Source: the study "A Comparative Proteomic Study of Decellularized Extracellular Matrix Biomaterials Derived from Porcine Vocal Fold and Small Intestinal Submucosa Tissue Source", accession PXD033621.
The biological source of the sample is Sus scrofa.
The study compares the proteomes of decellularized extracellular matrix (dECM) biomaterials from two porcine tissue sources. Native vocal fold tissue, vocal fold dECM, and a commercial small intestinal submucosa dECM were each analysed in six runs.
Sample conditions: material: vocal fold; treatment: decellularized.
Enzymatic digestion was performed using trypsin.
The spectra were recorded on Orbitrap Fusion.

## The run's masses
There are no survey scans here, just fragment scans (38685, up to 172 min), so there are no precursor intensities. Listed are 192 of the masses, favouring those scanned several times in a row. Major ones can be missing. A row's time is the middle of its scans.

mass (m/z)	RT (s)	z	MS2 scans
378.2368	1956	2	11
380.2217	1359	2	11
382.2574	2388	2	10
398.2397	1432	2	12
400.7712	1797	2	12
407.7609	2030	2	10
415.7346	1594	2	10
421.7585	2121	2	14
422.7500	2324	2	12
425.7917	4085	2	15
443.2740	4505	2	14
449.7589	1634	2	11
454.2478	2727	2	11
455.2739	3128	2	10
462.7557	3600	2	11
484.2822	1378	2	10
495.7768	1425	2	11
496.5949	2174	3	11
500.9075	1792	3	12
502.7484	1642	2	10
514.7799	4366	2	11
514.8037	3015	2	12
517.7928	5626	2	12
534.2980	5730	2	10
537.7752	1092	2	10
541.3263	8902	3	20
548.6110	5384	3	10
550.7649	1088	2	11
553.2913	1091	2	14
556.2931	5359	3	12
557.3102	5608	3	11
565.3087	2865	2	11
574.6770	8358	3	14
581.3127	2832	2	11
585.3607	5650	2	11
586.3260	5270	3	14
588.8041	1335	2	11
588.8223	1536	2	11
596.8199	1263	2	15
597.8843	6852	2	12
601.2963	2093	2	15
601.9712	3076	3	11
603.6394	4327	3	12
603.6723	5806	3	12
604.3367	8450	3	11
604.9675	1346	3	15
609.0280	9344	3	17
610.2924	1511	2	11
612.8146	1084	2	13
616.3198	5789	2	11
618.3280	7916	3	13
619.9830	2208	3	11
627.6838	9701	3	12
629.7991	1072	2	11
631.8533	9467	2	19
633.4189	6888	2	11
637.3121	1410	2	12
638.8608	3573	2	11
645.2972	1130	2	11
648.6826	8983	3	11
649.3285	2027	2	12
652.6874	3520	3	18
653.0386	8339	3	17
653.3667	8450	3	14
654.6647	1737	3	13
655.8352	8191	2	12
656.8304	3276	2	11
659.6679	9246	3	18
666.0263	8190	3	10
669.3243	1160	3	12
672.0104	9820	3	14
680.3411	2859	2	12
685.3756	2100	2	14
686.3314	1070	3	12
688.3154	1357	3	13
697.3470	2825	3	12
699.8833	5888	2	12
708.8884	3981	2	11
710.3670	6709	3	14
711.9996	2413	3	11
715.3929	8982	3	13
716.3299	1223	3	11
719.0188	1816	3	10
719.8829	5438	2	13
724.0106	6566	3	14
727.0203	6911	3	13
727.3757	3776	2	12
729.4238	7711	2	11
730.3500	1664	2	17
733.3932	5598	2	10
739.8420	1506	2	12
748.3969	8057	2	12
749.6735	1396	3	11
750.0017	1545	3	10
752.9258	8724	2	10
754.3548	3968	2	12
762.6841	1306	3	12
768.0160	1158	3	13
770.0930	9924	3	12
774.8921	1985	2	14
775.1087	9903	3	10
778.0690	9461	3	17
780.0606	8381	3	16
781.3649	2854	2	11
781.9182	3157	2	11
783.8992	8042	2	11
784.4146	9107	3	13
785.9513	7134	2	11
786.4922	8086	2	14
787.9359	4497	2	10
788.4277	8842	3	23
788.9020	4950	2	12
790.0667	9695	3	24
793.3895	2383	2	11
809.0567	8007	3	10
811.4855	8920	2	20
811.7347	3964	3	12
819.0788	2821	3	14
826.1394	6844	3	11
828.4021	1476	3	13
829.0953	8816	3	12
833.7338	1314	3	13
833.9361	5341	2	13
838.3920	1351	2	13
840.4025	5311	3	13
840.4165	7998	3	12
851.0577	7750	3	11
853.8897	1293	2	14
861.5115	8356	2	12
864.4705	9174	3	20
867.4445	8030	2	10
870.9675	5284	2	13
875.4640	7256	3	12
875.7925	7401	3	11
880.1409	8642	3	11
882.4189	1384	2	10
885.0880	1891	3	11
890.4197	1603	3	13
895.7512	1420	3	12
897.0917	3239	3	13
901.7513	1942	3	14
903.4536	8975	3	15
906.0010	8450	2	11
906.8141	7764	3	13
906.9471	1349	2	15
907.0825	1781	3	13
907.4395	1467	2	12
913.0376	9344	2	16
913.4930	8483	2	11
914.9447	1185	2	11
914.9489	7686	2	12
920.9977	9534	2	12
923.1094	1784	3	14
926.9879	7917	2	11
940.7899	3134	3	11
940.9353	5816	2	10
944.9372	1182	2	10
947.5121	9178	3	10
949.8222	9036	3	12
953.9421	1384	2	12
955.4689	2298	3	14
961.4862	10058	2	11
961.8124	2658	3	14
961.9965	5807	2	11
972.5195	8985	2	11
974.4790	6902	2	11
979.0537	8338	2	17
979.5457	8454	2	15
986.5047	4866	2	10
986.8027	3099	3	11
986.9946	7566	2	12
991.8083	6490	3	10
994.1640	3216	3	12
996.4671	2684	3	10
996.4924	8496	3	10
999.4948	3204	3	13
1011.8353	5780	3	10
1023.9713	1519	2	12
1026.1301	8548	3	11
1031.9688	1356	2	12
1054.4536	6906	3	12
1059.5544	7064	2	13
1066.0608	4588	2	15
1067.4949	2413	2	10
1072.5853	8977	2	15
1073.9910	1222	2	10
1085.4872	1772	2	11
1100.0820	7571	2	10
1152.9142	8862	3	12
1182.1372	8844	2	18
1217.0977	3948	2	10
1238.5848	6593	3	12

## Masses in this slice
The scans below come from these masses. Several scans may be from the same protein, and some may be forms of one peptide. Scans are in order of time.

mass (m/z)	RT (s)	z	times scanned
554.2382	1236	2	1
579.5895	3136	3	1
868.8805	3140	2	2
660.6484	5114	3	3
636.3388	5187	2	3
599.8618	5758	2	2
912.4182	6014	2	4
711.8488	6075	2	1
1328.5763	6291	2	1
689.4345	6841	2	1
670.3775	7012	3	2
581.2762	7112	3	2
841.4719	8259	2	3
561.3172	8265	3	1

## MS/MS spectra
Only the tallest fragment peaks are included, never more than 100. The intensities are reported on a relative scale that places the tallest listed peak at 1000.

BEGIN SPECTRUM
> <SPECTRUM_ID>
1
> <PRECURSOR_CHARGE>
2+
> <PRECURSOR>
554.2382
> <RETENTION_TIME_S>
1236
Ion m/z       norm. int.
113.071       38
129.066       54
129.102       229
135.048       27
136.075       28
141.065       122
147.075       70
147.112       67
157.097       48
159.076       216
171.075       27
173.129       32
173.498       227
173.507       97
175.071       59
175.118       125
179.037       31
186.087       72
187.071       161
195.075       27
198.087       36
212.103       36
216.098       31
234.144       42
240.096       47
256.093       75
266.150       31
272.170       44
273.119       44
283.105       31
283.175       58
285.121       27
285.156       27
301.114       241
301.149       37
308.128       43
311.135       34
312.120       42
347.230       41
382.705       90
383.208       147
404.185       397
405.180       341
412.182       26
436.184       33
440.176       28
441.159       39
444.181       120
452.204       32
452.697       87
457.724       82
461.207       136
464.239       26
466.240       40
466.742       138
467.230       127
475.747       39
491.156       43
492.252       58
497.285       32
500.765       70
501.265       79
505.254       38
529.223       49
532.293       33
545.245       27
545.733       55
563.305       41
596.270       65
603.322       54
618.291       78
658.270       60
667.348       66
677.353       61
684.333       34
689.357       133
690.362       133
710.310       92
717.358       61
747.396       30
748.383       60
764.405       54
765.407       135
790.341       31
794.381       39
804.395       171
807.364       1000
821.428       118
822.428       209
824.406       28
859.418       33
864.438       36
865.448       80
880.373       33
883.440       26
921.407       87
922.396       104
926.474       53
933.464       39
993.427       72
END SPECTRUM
Fragment matches: {"175.118": "y1 +R", "467.230": "y3 +YE", "596.270": "y4 +E", "710.310": "y5 +N", "807.364": "y6 +P", "404.185": "y6++", "921.407": "y7 +N", "461.207": "y7++", "187.071": "b2 +N[Deamidated]A", "301.114": "b3 +N", "790.341": "y6-NH3", "452.204": "y7-H2O++", "452.697": "y7-NH3++", "283.105": "b3-H2O", "159.076": "a2", "273.119": "a3", "136.075": "immonium Y"}
Shortlist:
1. N[Deamidated]ANPNEYER	more likely than not
2. NAN[Deamidated]PNEYER	less likely
The fragments leave the site open.

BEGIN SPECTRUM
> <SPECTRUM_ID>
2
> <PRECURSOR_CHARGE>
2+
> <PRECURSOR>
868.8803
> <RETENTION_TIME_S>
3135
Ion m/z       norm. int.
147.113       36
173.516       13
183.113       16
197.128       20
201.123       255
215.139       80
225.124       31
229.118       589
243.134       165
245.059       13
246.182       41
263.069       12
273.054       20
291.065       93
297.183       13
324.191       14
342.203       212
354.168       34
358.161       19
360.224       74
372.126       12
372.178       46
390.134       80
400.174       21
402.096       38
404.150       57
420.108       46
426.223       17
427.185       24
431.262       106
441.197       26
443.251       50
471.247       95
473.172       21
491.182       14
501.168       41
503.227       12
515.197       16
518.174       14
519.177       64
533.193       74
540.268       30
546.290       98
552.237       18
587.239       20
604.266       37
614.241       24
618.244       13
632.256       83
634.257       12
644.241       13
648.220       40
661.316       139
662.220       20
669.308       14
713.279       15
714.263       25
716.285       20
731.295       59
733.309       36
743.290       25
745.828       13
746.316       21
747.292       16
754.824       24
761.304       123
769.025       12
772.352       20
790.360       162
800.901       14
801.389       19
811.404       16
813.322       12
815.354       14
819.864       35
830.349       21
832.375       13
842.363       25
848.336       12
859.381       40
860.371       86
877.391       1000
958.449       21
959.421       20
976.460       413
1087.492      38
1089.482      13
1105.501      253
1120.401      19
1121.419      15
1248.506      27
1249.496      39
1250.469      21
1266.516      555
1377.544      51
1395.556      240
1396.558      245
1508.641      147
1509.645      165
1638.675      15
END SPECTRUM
Fragment matches: {"147.113": "y1 +K", "246.182": "y2 +V", "360.224": "y3 +N", "431.262": "y4 +A", "546.290": "y5 +D", "661.316": "y6 +D", "790.360": "y7 +E", "877.391": "y8 +S", "976.460": "y9 +V", "1105.501": "y10 +E", "1266.516": "y11 +C[Carboxymethyl]", "1395.556": "y12 +E", "1508.641": "y13 +L", "754.824": "y13++", "229.118": "b2 +VE", "342.203": "b3 +L", "471.247": "b4 +E", "632.256": "b5 +C[Carboxymethyl]", "761.304": "b6 +E", "860.371": "b7 +V", "1377.544": "b12", "772.352": "y7-H2O", "859.381": "y8-H2O", "958.449": "y9-H2O", "1087.492": "y10-H2O", "1248.506": "y11-H2O", "1249.496": "y11-NH3", "746.316": "y13-NH3++", "324.191": "b3-H2O", "743.290": "b6-H2O", "842.363": "b7-H2O", "201.123": "a2", "443.251": "a4", "604.266": "a5", "733.309": "a6", "832.375": "a7", "215.139": "internal EL-CO", "225.124": "internal EL-H2O", "243.134": "internal EL", "263.069": "internal EC[Carboxymethyl]-CO", "273.054": "internal EC[Carboxymethyl]-H2O", "291.065": "internal EC[Carboxymethyl]", "354.168": "internal ELE-H2O", "372.126": "internal C[Carboxymethyl]EV-H2O", "372.178": "internal ELE", "390.134": "internal C[Carboxymethyl]EV", "402.096": "internal EC[Carboxymethyl]E-H2O", "404.150": "internal LEC[Carboxymethyl]", "420.108": "internal EC[Carboxymethyl]E", "519.177": "internal EC[Carboxymethyl]EV", "533.193": "internal ELEC[Carboxymethyl]", "1396.558": "y12 13C", "1509.645": "y13 13C"}
Shortlist:
1. VELEC[Carboxymethyl]EVSEDDANVK	almost certain

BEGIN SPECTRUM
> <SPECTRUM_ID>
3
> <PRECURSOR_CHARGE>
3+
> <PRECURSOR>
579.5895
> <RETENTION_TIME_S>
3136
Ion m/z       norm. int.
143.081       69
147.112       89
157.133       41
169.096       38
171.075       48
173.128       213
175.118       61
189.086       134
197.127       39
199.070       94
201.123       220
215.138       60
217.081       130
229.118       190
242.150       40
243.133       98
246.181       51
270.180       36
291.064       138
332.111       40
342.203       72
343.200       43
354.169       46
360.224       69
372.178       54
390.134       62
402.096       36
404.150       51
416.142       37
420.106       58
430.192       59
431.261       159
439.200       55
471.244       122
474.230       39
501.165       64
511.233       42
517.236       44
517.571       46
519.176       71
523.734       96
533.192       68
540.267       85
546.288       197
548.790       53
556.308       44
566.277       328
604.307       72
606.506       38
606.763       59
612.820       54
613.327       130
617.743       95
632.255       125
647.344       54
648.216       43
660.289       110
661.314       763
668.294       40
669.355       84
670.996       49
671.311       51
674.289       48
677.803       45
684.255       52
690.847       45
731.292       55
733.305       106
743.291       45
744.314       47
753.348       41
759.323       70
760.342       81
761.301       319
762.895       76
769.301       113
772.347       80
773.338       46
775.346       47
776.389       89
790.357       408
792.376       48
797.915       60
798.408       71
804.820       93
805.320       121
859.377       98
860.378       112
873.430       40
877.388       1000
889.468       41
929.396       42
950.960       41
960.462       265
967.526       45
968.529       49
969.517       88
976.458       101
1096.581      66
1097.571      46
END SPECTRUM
Same neutral mass as scan 2, in a different charge state and at about the same time. The peaks in common include scan 2's y2, y3, y4, y5, y6, y7, y8 and y9.
Fragment matches: {"147.112": "y1 +K", "246.181": "y2 +V", "360.224": "y3 +N", "431.261": "y4 +A", "546.288": "y5 +D", "661.314": "y6 +D", "790.357": "y7 +E", "877.388": "y8 +S", "439.200": "y8++", "976.458": "y9 +V", "229.118": "b2 +VE", "342.203": "b3 +L", "471.244": "b4 +E", "632.255": "b5 +C[Carboxymethyl]", "761.301": "b6 +E", "343.200": "y3-NH3", "772.347": "y7-H2O", "773.338": "y7-NH3", "859.377": "y8-H2O", "430.192": "y8-H2O++", "743.291": "b6-H2O", "929.396": "b8-H2O", "201.123": "a2", "733.305": "a6", "189.086": "internal SE-CO", "199.070": "internal SE-H2O", "215.138": "internal EL-CO", "217.081": "internal SE", "243.133": "internal EL", "291.064": "internal EC[Carboxymethyl]", "332.111": "internal SED", "372.178": "internal ELE", "390.134": "internal C[Carboxymethyl]EV", "402.096": "internal EC[Carboxymethyl]E-H2O", "404.150": "internal LEC[Carboxymethyl]", "416.142": "internal DDAN", "420.106": "internal EC[Carboxymethyl]E", "519.176": "internal EC[Carboxymethyl]EV", "533.192": "internal ELEC[Carboxymethyl]"}
Shortlist:
1. VELEC[Carboxymethyl]EVSEDDANVK	almost certain

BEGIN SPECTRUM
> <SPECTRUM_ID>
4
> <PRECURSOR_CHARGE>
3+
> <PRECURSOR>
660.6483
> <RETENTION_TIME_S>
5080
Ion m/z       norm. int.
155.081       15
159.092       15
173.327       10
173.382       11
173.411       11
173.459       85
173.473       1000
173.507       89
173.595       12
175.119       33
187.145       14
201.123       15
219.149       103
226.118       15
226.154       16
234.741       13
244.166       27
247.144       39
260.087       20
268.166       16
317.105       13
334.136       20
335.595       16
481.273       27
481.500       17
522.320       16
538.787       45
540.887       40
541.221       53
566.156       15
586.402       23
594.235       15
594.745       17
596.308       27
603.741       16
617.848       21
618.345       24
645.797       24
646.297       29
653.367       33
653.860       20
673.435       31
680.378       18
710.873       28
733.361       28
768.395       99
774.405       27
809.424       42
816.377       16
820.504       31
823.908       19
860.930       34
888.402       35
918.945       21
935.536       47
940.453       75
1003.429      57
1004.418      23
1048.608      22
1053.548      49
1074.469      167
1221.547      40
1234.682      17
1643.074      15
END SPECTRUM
Fragment matches: {"175.119": "y1 +R", "586.402": "y5", "673.435": "y6 +S", "820.504": "y7 +F", "935.536": "y8 +D", "1048.608": "y9 +L", "1234.682": "y11 +GE", "617.848": "y11++", "653.367": "y12++ +A", "710.873": "y13++ +D", "768.395": "y14++ +D", "860.930": "y16++ +GQ", "260.087": "b3 +SGD", "317.105": "b4 +G", "823.908": "y15-NH3++", "618.345": "y11++ 13C"}
Shortlist:
1. SGDGQDDAGELDFSGLLKR	almost certain
Looks chimeric with: GPILMELQTYR/2 at m/z 660.85, with b2 155.081, b3 268.166, y5 680.378, y7 940.453, y8 1053.548

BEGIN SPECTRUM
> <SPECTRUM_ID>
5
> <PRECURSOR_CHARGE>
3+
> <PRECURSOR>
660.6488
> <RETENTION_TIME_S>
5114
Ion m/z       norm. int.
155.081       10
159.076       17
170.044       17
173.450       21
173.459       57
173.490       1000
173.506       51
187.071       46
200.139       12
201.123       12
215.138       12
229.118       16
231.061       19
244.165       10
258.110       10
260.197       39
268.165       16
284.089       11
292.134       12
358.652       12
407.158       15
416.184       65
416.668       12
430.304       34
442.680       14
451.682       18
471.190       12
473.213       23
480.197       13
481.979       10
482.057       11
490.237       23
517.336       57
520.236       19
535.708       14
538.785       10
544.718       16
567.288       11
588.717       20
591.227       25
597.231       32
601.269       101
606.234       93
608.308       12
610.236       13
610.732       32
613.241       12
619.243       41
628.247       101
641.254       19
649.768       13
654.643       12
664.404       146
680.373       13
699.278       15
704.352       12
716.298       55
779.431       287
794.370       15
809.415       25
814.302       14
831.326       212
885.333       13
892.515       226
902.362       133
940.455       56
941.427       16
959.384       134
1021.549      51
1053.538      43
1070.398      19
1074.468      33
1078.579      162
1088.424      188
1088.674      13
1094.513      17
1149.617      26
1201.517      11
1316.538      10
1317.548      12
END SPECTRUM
Fragment matches: {"260.197": "y2 +LK", "430.304": "y4 +GL", "517.336": "y5 +S", "664.404": "y6 +F", "779.431": "y7 +D", "892.515": "y8 +L", "1021.549": "y9 +E", "1078.579": "y10 +G", "1149.617": "y11 +A", "473.213": "b5", "601.269": "b6 +Q", "716.298": "b7 +D", "358.652": "b7++", "831.326": "b8 +D", "902.362": "b9 +A", "451.682": "b9++", "959.384": "b10 +G", "480.197": "b10++", "1088.424": "b11 +E", "544.718": "b11++", "1201.517": "b12 +L", "1316.538": "b13 +D", "292.134": "b6-H2O++", "699.278": "b7-NH3", "814.302": "b8-NH3", "407.158": "b8-H2O++", "885.333": "b9-NH3", "442.680": "b9-H2O++", "471.190": "b10-H2O++", "535.708": "b11-H2O++", "649.768": "b13-H2O++", "654.643": "prec-H2O+++", "159.076": "internal DA-CO", "187.071": "internal DA", "201.123": "internal LD-CO", "229.118": "internal LD", "231.061": "internal DD", "258.110": "internal AGE", "1317.548": "b13 13C"}
Shortlist:
1. RSGDGQDDAGELDFSGLLK	almost certain
Looks chimeric with: GPILMELQTYR/2 at m/z 660.85, with b2 155.081, b3 268.165, y4 567.288, y5 680.373, y6 809.415, y7 940.455, y8 1053.538

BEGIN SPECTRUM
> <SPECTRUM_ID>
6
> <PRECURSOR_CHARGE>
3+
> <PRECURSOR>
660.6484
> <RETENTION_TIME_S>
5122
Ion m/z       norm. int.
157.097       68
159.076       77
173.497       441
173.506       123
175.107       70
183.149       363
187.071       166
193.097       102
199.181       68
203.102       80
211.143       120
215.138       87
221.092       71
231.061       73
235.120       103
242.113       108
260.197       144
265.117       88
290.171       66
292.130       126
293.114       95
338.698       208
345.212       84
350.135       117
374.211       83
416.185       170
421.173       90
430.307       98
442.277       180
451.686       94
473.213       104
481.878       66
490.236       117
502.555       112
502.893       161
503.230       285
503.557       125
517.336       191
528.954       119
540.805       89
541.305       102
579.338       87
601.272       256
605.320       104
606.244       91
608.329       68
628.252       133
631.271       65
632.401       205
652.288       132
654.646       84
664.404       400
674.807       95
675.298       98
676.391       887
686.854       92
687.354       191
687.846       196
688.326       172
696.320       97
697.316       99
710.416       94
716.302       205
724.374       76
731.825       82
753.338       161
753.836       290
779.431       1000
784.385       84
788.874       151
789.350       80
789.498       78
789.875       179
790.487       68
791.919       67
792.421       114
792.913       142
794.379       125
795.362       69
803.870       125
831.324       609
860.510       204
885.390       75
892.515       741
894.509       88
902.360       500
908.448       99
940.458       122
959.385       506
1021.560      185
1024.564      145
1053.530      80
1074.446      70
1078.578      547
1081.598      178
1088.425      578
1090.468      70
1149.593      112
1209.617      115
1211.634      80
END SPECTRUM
Same precursor as scan 5 and at about the same time. Shared peaks include that scan's y2, y4, y5, y6, y7, y8, y9 and y10.
Fragment matches: {"260.197": "y2 +LK", "430.307": "y4 +GL", "517.336": "y5 +S", "664.404": "y6 +F", "779.431": "y7 +D", "892.515": "y8 +L", "1021.560": "y9 +E", "1078.578": "y10 +G", "416.185": "b4", "473.213": "b5 +G", "601.272": "b6 +Q", "716.302": "b7 +D", "831.324": "b8 +D", "902.360": "b9 +A", "451.686": "b9++", "959.385": "b10 +G", "1088.425": "b11 +E", "292.130": "b6-H2O++", "350.135": "b7-NH3++", "654.646": "prec-H2O+++"}
Shortlist:
1. RSGDGQDDAGELDFSGLLK	almost certain

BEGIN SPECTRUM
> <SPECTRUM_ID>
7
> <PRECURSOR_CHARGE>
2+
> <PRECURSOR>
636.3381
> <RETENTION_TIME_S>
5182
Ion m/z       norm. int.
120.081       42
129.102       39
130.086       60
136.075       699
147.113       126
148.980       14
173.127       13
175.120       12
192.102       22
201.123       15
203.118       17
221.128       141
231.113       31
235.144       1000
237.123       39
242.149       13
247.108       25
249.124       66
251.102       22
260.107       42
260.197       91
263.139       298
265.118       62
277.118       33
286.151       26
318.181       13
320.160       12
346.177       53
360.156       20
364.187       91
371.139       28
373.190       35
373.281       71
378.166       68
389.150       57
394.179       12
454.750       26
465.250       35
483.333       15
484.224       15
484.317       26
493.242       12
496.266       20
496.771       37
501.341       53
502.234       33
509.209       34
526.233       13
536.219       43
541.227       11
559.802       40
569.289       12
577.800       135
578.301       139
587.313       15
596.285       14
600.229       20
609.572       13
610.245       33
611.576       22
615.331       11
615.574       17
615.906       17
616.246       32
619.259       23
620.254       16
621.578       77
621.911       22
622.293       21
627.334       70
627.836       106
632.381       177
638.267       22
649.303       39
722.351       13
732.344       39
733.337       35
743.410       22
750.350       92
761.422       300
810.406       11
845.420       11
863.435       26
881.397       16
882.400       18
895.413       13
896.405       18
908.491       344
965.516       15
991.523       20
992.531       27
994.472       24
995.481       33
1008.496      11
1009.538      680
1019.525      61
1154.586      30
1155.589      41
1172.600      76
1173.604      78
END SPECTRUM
Fragment matches: {"147.113": "y1 +K", "260.197": "y2 +I", "373.281": "y3 +I", "501.341": "y4 +Q", "632.381": "y5 +M", "761.422": "y6 +E", "908.491": "y7 +F", "454.750": "y7++", "1009.538": "y8 +T", "1172.600": "y9 +Y", "263.139": "b2 +VY", "364.187": "b3 +T", "129.102": "y1-H2O", "130.086": "y1-NH3", "484.317": "y4-NH3", "743.410": "y6-H2O", "991.523": "y8-H2O", "496.266": "y8-H2O++", "1154.586": "y9-H2O", "577.800": "y9-H2O++", "346.177": "b3-H2O", "493.242": "b4-H2O", "622.293": "b5-H2O", "994.472": "b8-H2O", "235.144": "a2", "627.334": "prec-H2O++", "221.128": "internal TF-CO", "231.113": "internal TF-H2O", "237.123": "internal YT-CO", "242.149": "internal QI", "247.108": "internal YT-H2O", "249.124": "internal TF", "260.107": "internal MQ", "265.118": "internal YT", "277.118": "internal FE", "360.156": "internal TFE-H2O", "371.139": "internal EMQ-H2O", "373.190": "internal MQI", "378.166": "internal TFE", "389.150": "internal EMQ", "502.234": "internal EMQI", "509.209": "internal TFEM", "536.219": "internal FEMQ", "541.227": "internal YTFE", "120.081": "immonium F", "136.075": "immonium Y", "578.301": "y9-H2O++ 13C", "627.836": "prec-H2O++ 13C", "1155.589": "y9-H2O 13C", "1173.604": "y9 13C"}
Shortlist:
1. VYTFEMQIIK	almost certain

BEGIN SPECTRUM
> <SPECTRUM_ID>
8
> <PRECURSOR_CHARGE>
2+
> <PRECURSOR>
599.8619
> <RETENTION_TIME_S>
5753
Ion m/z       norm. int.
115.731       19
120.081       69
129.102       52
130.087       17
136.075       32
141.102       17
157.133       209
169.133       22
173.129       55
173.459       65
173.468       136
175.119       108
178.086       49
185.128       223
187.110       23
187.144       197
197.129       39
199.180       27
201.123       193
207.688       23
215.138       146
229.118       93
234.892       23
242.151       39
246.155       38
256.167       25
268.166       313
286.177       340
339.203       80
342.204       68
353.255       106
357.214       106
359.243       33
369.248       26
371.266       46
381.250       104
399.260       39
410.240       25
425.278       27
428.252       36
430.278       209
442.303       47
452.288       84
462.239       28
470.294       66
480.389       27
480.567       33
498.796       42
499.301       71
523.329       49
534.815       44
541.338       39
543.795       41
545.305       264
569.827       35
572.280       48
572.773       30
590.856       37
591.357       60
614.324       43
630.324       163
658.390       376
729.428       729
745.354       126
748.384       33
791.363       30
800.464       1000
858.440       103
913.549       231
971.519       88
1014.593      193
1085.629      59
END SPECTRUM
Fragment matches: {"175.119": "y1 +R", "246.155": "y2 +A", "359.243": "y3 +L", "430.278": "y4 +A", "545.305": "y5 +D", "658.390": "y6 +L", "729.428": "y7 +A", "800.464": "y8 +A", "913.549": "y9 +L", "1014.593": "y10 +T", "1085.629": "y11 +A", "185.128": "b2 +LA", "286.177": "b3 +T", "399.260": "b4 +L", "470.294": "b5 +A", "541.338": "b6 +A", "498.796": "y10-H2O++", "268.166": "b3-H2O", "381.250": "b4-H2O", "452.288": "b5-H2O", "523.329": "b6-H2O", "157.133": "a2", "371.266": "a4", "442.303": "a5", "590.856": "prec-H2O++", "187.144": "internal TL-CO", "197.129": "internal TL-H2O", "201.123": "internal LD-CO", "215.138": "internal TL", "229.118": "internal LD", "256.167": "internal LAA", "357.214": "internal ATLA", "369.248": "internal LAAL"}
Shortlist:
1. LATLAALDALAR	almost certain

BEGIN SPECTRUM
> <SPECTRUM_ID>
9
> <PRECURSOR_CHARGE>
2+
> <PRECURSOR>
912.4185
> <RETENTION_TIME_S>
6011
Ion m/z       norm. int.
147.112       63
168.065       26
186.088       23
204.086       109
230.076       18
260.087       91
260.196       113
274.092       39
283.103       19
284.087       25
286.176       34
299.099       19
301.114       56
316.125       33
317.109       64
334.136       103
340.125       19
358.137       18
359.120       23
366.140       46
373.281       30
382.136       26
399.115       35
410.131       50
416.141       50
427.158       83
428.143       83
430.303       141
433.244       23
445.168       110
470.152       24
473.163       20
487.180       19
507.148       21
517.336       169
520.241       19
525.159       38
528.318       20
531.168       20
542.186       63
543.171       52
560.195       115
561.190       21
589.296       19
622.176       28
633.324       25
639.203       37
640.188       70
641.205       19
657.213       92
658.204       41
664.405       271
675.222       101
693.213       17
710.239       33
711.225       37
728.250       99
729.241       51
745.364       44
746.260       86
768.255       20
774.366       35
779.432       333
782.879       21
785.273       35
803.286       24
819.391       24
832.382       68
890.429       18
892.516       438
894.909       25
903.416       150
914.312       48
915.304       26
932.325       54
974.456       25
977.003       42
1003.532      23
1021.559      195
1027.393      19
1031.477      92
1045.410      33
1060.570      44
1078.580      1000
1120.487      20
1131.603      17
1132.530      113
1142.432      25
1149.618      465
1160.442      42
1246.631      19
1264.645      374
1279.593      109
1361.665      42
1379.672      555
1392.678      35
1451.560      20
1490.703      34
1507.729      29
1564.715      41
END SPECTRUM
Against scan 4, this peptide measures about 156.10 Da lighter. The peaks in common include that scan's b3 and b4. Shifted by that mass: scan 4's y5 to 430.303 (y4 here), y6 to 517.336 (y5 here), y7 to 664.405 (y6 here), y8 to 779.432 (y7 here), y9 to 892.516 (y8 here).
Fragment matches: {"147.112": "y1 +K", "260.196": "y2 +L", "373.281": "y3 +L", "430.303": "y4 +G", "517.336": "y5 +S", "664.405": "y6 +F", "779.432": "y7 +D", "892.516": "y8 +L", "1021.559": "y9 +E", "1078.580": "y10 +G", "1149.618": "y11 +A", "1264.645": "y12 +D", "1379.672": "y13 +D", "1507.729": "y14 +Q", "782.879": "y15++ +G", "260.087": "b3 +SGD", "317.109": "b4 +G", "445.168": "b5 +Q", "560.195": "b6 +D", "675.222": "b7 +D", "746.260": "b8 +A", "803.286": "b9 +G", "932.325": "b10 +E", "1045.410": "b11 +L", "1160.442": "b12 +D", "1451.560": "b15 +FSG", "1060.570": "y10-H2O", "1131.603": "y11-H2O", "1246.631": "y12-H2O", "1361.665": "y13-H2O", "1490.703": "y14-NH3", "745.364": "y14-H2O++", "774.366": "y15-NH3++", "299.099": "b4-H2O", "427.158": "b5-H2O", "428.143": "b5-NH3", "542.186": "b6-H2O", "543.171": "b6-NH3", "657.213": "b7-H2O", "728.250": "b8-H2O", "785.273": "b9-H2O", "914.312": "b10-H2O", "915.304": "b10-NH3", "1027.393": "b11-H2O", "1142.432": "b12-H2O", "903.416": "prec-H2O++", "186.088": "internal GQ", "230.076": "internal GDG", "301.114": "internal DGQ", "358.137": "internal GDGQ", "359.120": "internal QDD", "416.141": "internal DGQD"}
Shortlist:
1. SGDGQDDAGELDFSGLLK	almost certain
Looks chimeric with: TLAFLFTGAAGADAEAGGGK/2 at m/z 912.96, with b3 286.176, b4 433.244, y7 589.296, y10 832.382, y12 974.456, y13 1031.477, y14 1132.530, y15 1279.593, y16 1392.678

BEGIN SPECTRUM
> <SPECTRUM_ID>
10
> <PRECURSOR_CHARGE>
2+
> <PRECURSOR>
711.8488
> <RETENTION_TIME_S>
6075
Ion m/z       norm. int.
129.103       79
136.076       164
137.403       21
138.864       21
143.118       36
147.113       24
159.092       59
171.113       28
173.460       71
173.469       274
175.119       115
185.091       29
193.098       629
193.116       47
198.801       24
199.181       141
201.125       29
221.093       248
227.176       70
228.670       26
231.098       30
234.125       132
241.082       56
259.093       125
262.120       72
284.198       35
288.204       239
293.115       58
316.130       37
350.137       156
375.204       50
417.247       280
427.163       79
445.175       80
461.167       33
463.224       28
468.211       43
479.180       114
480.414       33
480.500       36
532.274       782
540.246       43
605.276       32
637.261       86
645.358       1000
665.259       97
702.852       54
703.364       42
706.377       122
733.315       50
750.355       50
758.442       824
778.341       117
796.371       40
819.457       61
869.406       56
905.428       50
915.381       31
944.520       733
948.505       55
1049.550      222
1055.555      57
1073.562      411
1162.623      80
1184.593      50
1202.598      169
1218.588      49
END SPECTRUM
Fragment matches: none
Shortlist: unassigned

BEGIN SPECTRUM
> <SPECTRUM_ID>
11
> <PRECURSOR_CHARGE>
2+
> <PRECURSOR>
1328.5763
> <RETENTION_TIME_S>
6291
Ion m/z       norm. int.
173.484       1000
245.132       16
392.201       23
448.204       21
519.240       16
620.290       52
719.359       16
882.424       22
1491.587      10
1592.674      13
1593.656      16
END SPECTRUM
Fragment matches: {"448.204": "y4", "519.240": "y5 +A", "620.290": "y6 +T", "719.359": "y7 +V", "882.424": "y8 +Y", "1592.674": "y14", "245.132": "b2 +IM", "392.201": "b3 +F", "1593.656": "b14-H2O"}
Shortlist:
1. IMFINNC[Carboxymethyl]GLTDDSEYYVTAGDEK	highly likely

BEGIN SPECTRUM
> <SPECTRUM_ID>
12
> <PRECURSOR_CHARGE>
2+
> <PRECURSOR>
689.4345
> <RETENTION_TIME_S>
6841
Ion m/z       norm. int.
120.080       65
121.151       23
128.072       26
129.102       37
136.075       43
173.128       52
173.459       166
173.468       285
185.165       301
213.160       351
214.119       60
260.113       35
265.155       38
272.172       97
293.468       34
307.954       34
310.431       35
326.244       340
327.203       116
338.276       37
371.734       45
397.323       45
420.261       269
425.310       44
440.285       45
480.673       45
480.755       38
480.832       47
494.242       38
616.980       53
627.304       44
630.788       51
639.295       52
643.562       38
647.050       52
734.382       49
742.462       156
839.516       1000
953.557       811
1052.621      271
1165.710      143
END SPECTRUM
Fragment matches: {"272.172": "y2 +PR", "742.462": "y6", "371.734": "y6++", "839.516": "y7 +P", "420.261": "y7++", "953.557": "y8 +N", "1052.621": "y9 +V", "1165.710": "y10 +L", "213.160": "b2 +LV", "326.244": "b3 +L", "425.310": "b4 +V", "185.165": "a2", "214.119": "internal VN", "327.203": "internal LVN", "120.080": "immonium F"}
Shortlist:
1. LVLVNPPFLLPR	almost certain

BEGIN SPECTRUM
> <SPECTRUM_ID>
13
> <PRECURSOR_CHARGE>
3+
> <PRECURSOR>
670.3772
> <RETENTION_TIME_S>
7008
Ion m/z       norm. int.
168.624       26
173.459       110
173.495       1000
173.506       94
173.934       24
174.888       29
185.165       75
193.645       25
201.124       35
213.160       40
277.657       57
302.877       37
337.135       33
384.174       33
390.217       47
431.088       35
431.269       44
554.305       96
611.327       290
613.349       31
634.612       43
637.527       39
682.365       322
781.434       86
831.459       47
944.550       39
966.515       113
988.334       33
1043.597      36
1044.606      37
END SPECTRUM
Fragment matches: {"554.305": "y5", "277.657": "y5++", "611.327": "y6 +G", "682.365": "y7 +A", "781.434": "y8 +V", "966.515": "y10 +GQ", "213.160": "b2 +VL", "431.269": "b4 +AF", "944.550": "b9", "185.165": "a2", "201.124": "internal LS"}
Shortlist:
1. VLAFLSLAEVGQVAGPGPQR	highly likely

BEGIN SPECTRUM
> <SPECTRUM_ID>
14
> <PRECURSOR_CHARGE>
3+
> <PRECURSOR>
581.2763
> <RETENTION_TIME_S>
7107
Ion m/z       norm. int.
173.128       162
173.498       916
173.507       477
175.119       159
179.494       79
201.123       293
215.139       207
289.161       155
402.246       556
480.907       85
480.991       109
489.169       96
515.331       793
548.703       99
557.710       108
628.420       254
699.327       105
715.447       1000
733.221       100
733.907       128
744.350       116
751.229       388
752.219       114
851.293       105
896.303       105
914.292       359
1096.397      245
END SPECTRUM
Fragment matches: {"175.119": "y1 +R", "289.161": "y2 +N", "402.246": "y3 +L", "515.331": "y4 +I", "628.420": "y5 +L", "715.447": "y6 +S", "751.229": "b6", "914.292": "b7 +Y", "733.221": "b6-H2O", "1096.397": "b9-H2O", "173.128": "internal LS-CO", "201.123": "internal LS", "489.169": "internal PC[Carboxymethyl]TE"}
Shortlist:
1. M[Oxidation]PC[Carboxymethyl]TEDYLSLILNR	almost certain

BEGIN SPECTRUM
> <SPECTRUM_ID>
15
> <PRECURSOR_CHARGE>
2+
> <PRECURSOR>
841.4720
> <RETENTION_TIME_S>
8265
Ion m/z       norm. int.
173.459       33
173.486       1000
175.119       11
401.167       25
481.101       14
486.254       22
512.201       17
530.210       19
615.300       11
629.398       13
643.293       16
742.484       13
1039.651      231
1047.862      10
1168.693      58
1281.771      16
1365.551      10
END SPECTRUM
Fragment matches: {"175.119": "y1 +R", "629.398": "y5", "742.484": "y6 +L", "1039.651": "y9 +PSL", "1168.693": "y10 +E", "1281.771": "y11 +L", "401.167": "b4", "643.293": "b6 +LE", "615.300": "a6"}
Shortlist:
1. LGDDLEPSLLLLLDR	highly likely

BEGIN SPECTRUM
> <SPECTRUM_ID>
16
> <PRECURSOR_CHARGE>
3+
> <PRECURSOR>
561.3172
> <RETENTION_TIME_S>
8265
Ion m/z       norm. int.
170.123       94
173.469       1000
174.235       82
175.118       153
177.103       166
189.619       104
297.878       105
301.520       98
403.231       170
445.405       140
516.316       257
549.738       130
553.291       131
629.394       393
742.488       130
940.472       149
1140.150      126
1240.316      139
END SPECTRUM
The same neutral mass as scan 15, at another charge and at about the same time. Shared peaks include that scan's y1, y5 and y6.
Fragment matches: {"175.118": "y1 +R", "403.231": "y3 +LD", "516.316": "y4 +L", "629.394": "y5 +L", "742.488": "y6 +L", "940.472": "b9"}
Shortlist:
1. LGDDLEPSLLLLLDR	highly likely

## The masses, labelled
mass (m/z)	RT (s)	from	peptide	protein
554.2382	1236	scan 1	N[Deamidated]ANPNEYER (site uncertain)	MYBPC1
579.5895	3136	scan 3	VELEC[Carboxymethyl]EVSEDDANVK	MYBPC1
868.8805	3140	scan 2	VELEC[Carboxymethyl]EVSEDDANVK	MYBPC1
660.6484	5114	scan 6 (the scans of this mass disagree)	RSGDGQDDAGELDFSGLLK	MYBPC1
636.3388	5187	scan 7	VYTFEMQIIK	MYBPC1
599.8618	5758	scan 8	LATLAALDALAR	CAND2
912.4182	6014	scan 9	SGDGQDDAGELDFSGLLK	MYBPC1
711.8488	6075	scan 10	unknown	-
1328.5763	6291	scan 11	IMFINNC[Carboxymethyl]GLTDDSEYYVTAGDEK	MYBPC1
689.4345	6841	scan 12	LVLVNPPFLLPR	CAND2
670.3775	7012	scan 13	VLAFLSLAEVGQVAGPGPQR	CAND2
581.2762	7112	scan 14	M[Oxidation]PC[Carboxymethyl]TEDYLSLILNR	ALB of Bos taurus, a contaminant
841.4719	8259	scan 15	LGDDLEPSLLLLLDR	CAND2
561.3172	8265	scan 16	LGDDLEPSLLLLLDR	CAND2

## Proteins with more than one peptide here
- Scans 1, 2, 3, 4, 5, 6, 7, 9 and 11: 7 peptides of Myosin-binding protein C, slow-type (MYBPC1, A0A4X1T308). These scans cover residues 197-206, 252-271, 291-299, 383-405 and 434-448 of its 1233 residues.
- Scans 8, 12, 13, 15 and 16: 4 peptides of Cullin associated and neddylation dissociated 2 (putative) (CAND2, A0A8D1LCC4). These scans cover residues 683-697, 747-758, 918-937 and 1040-1051 of its 1313 residues.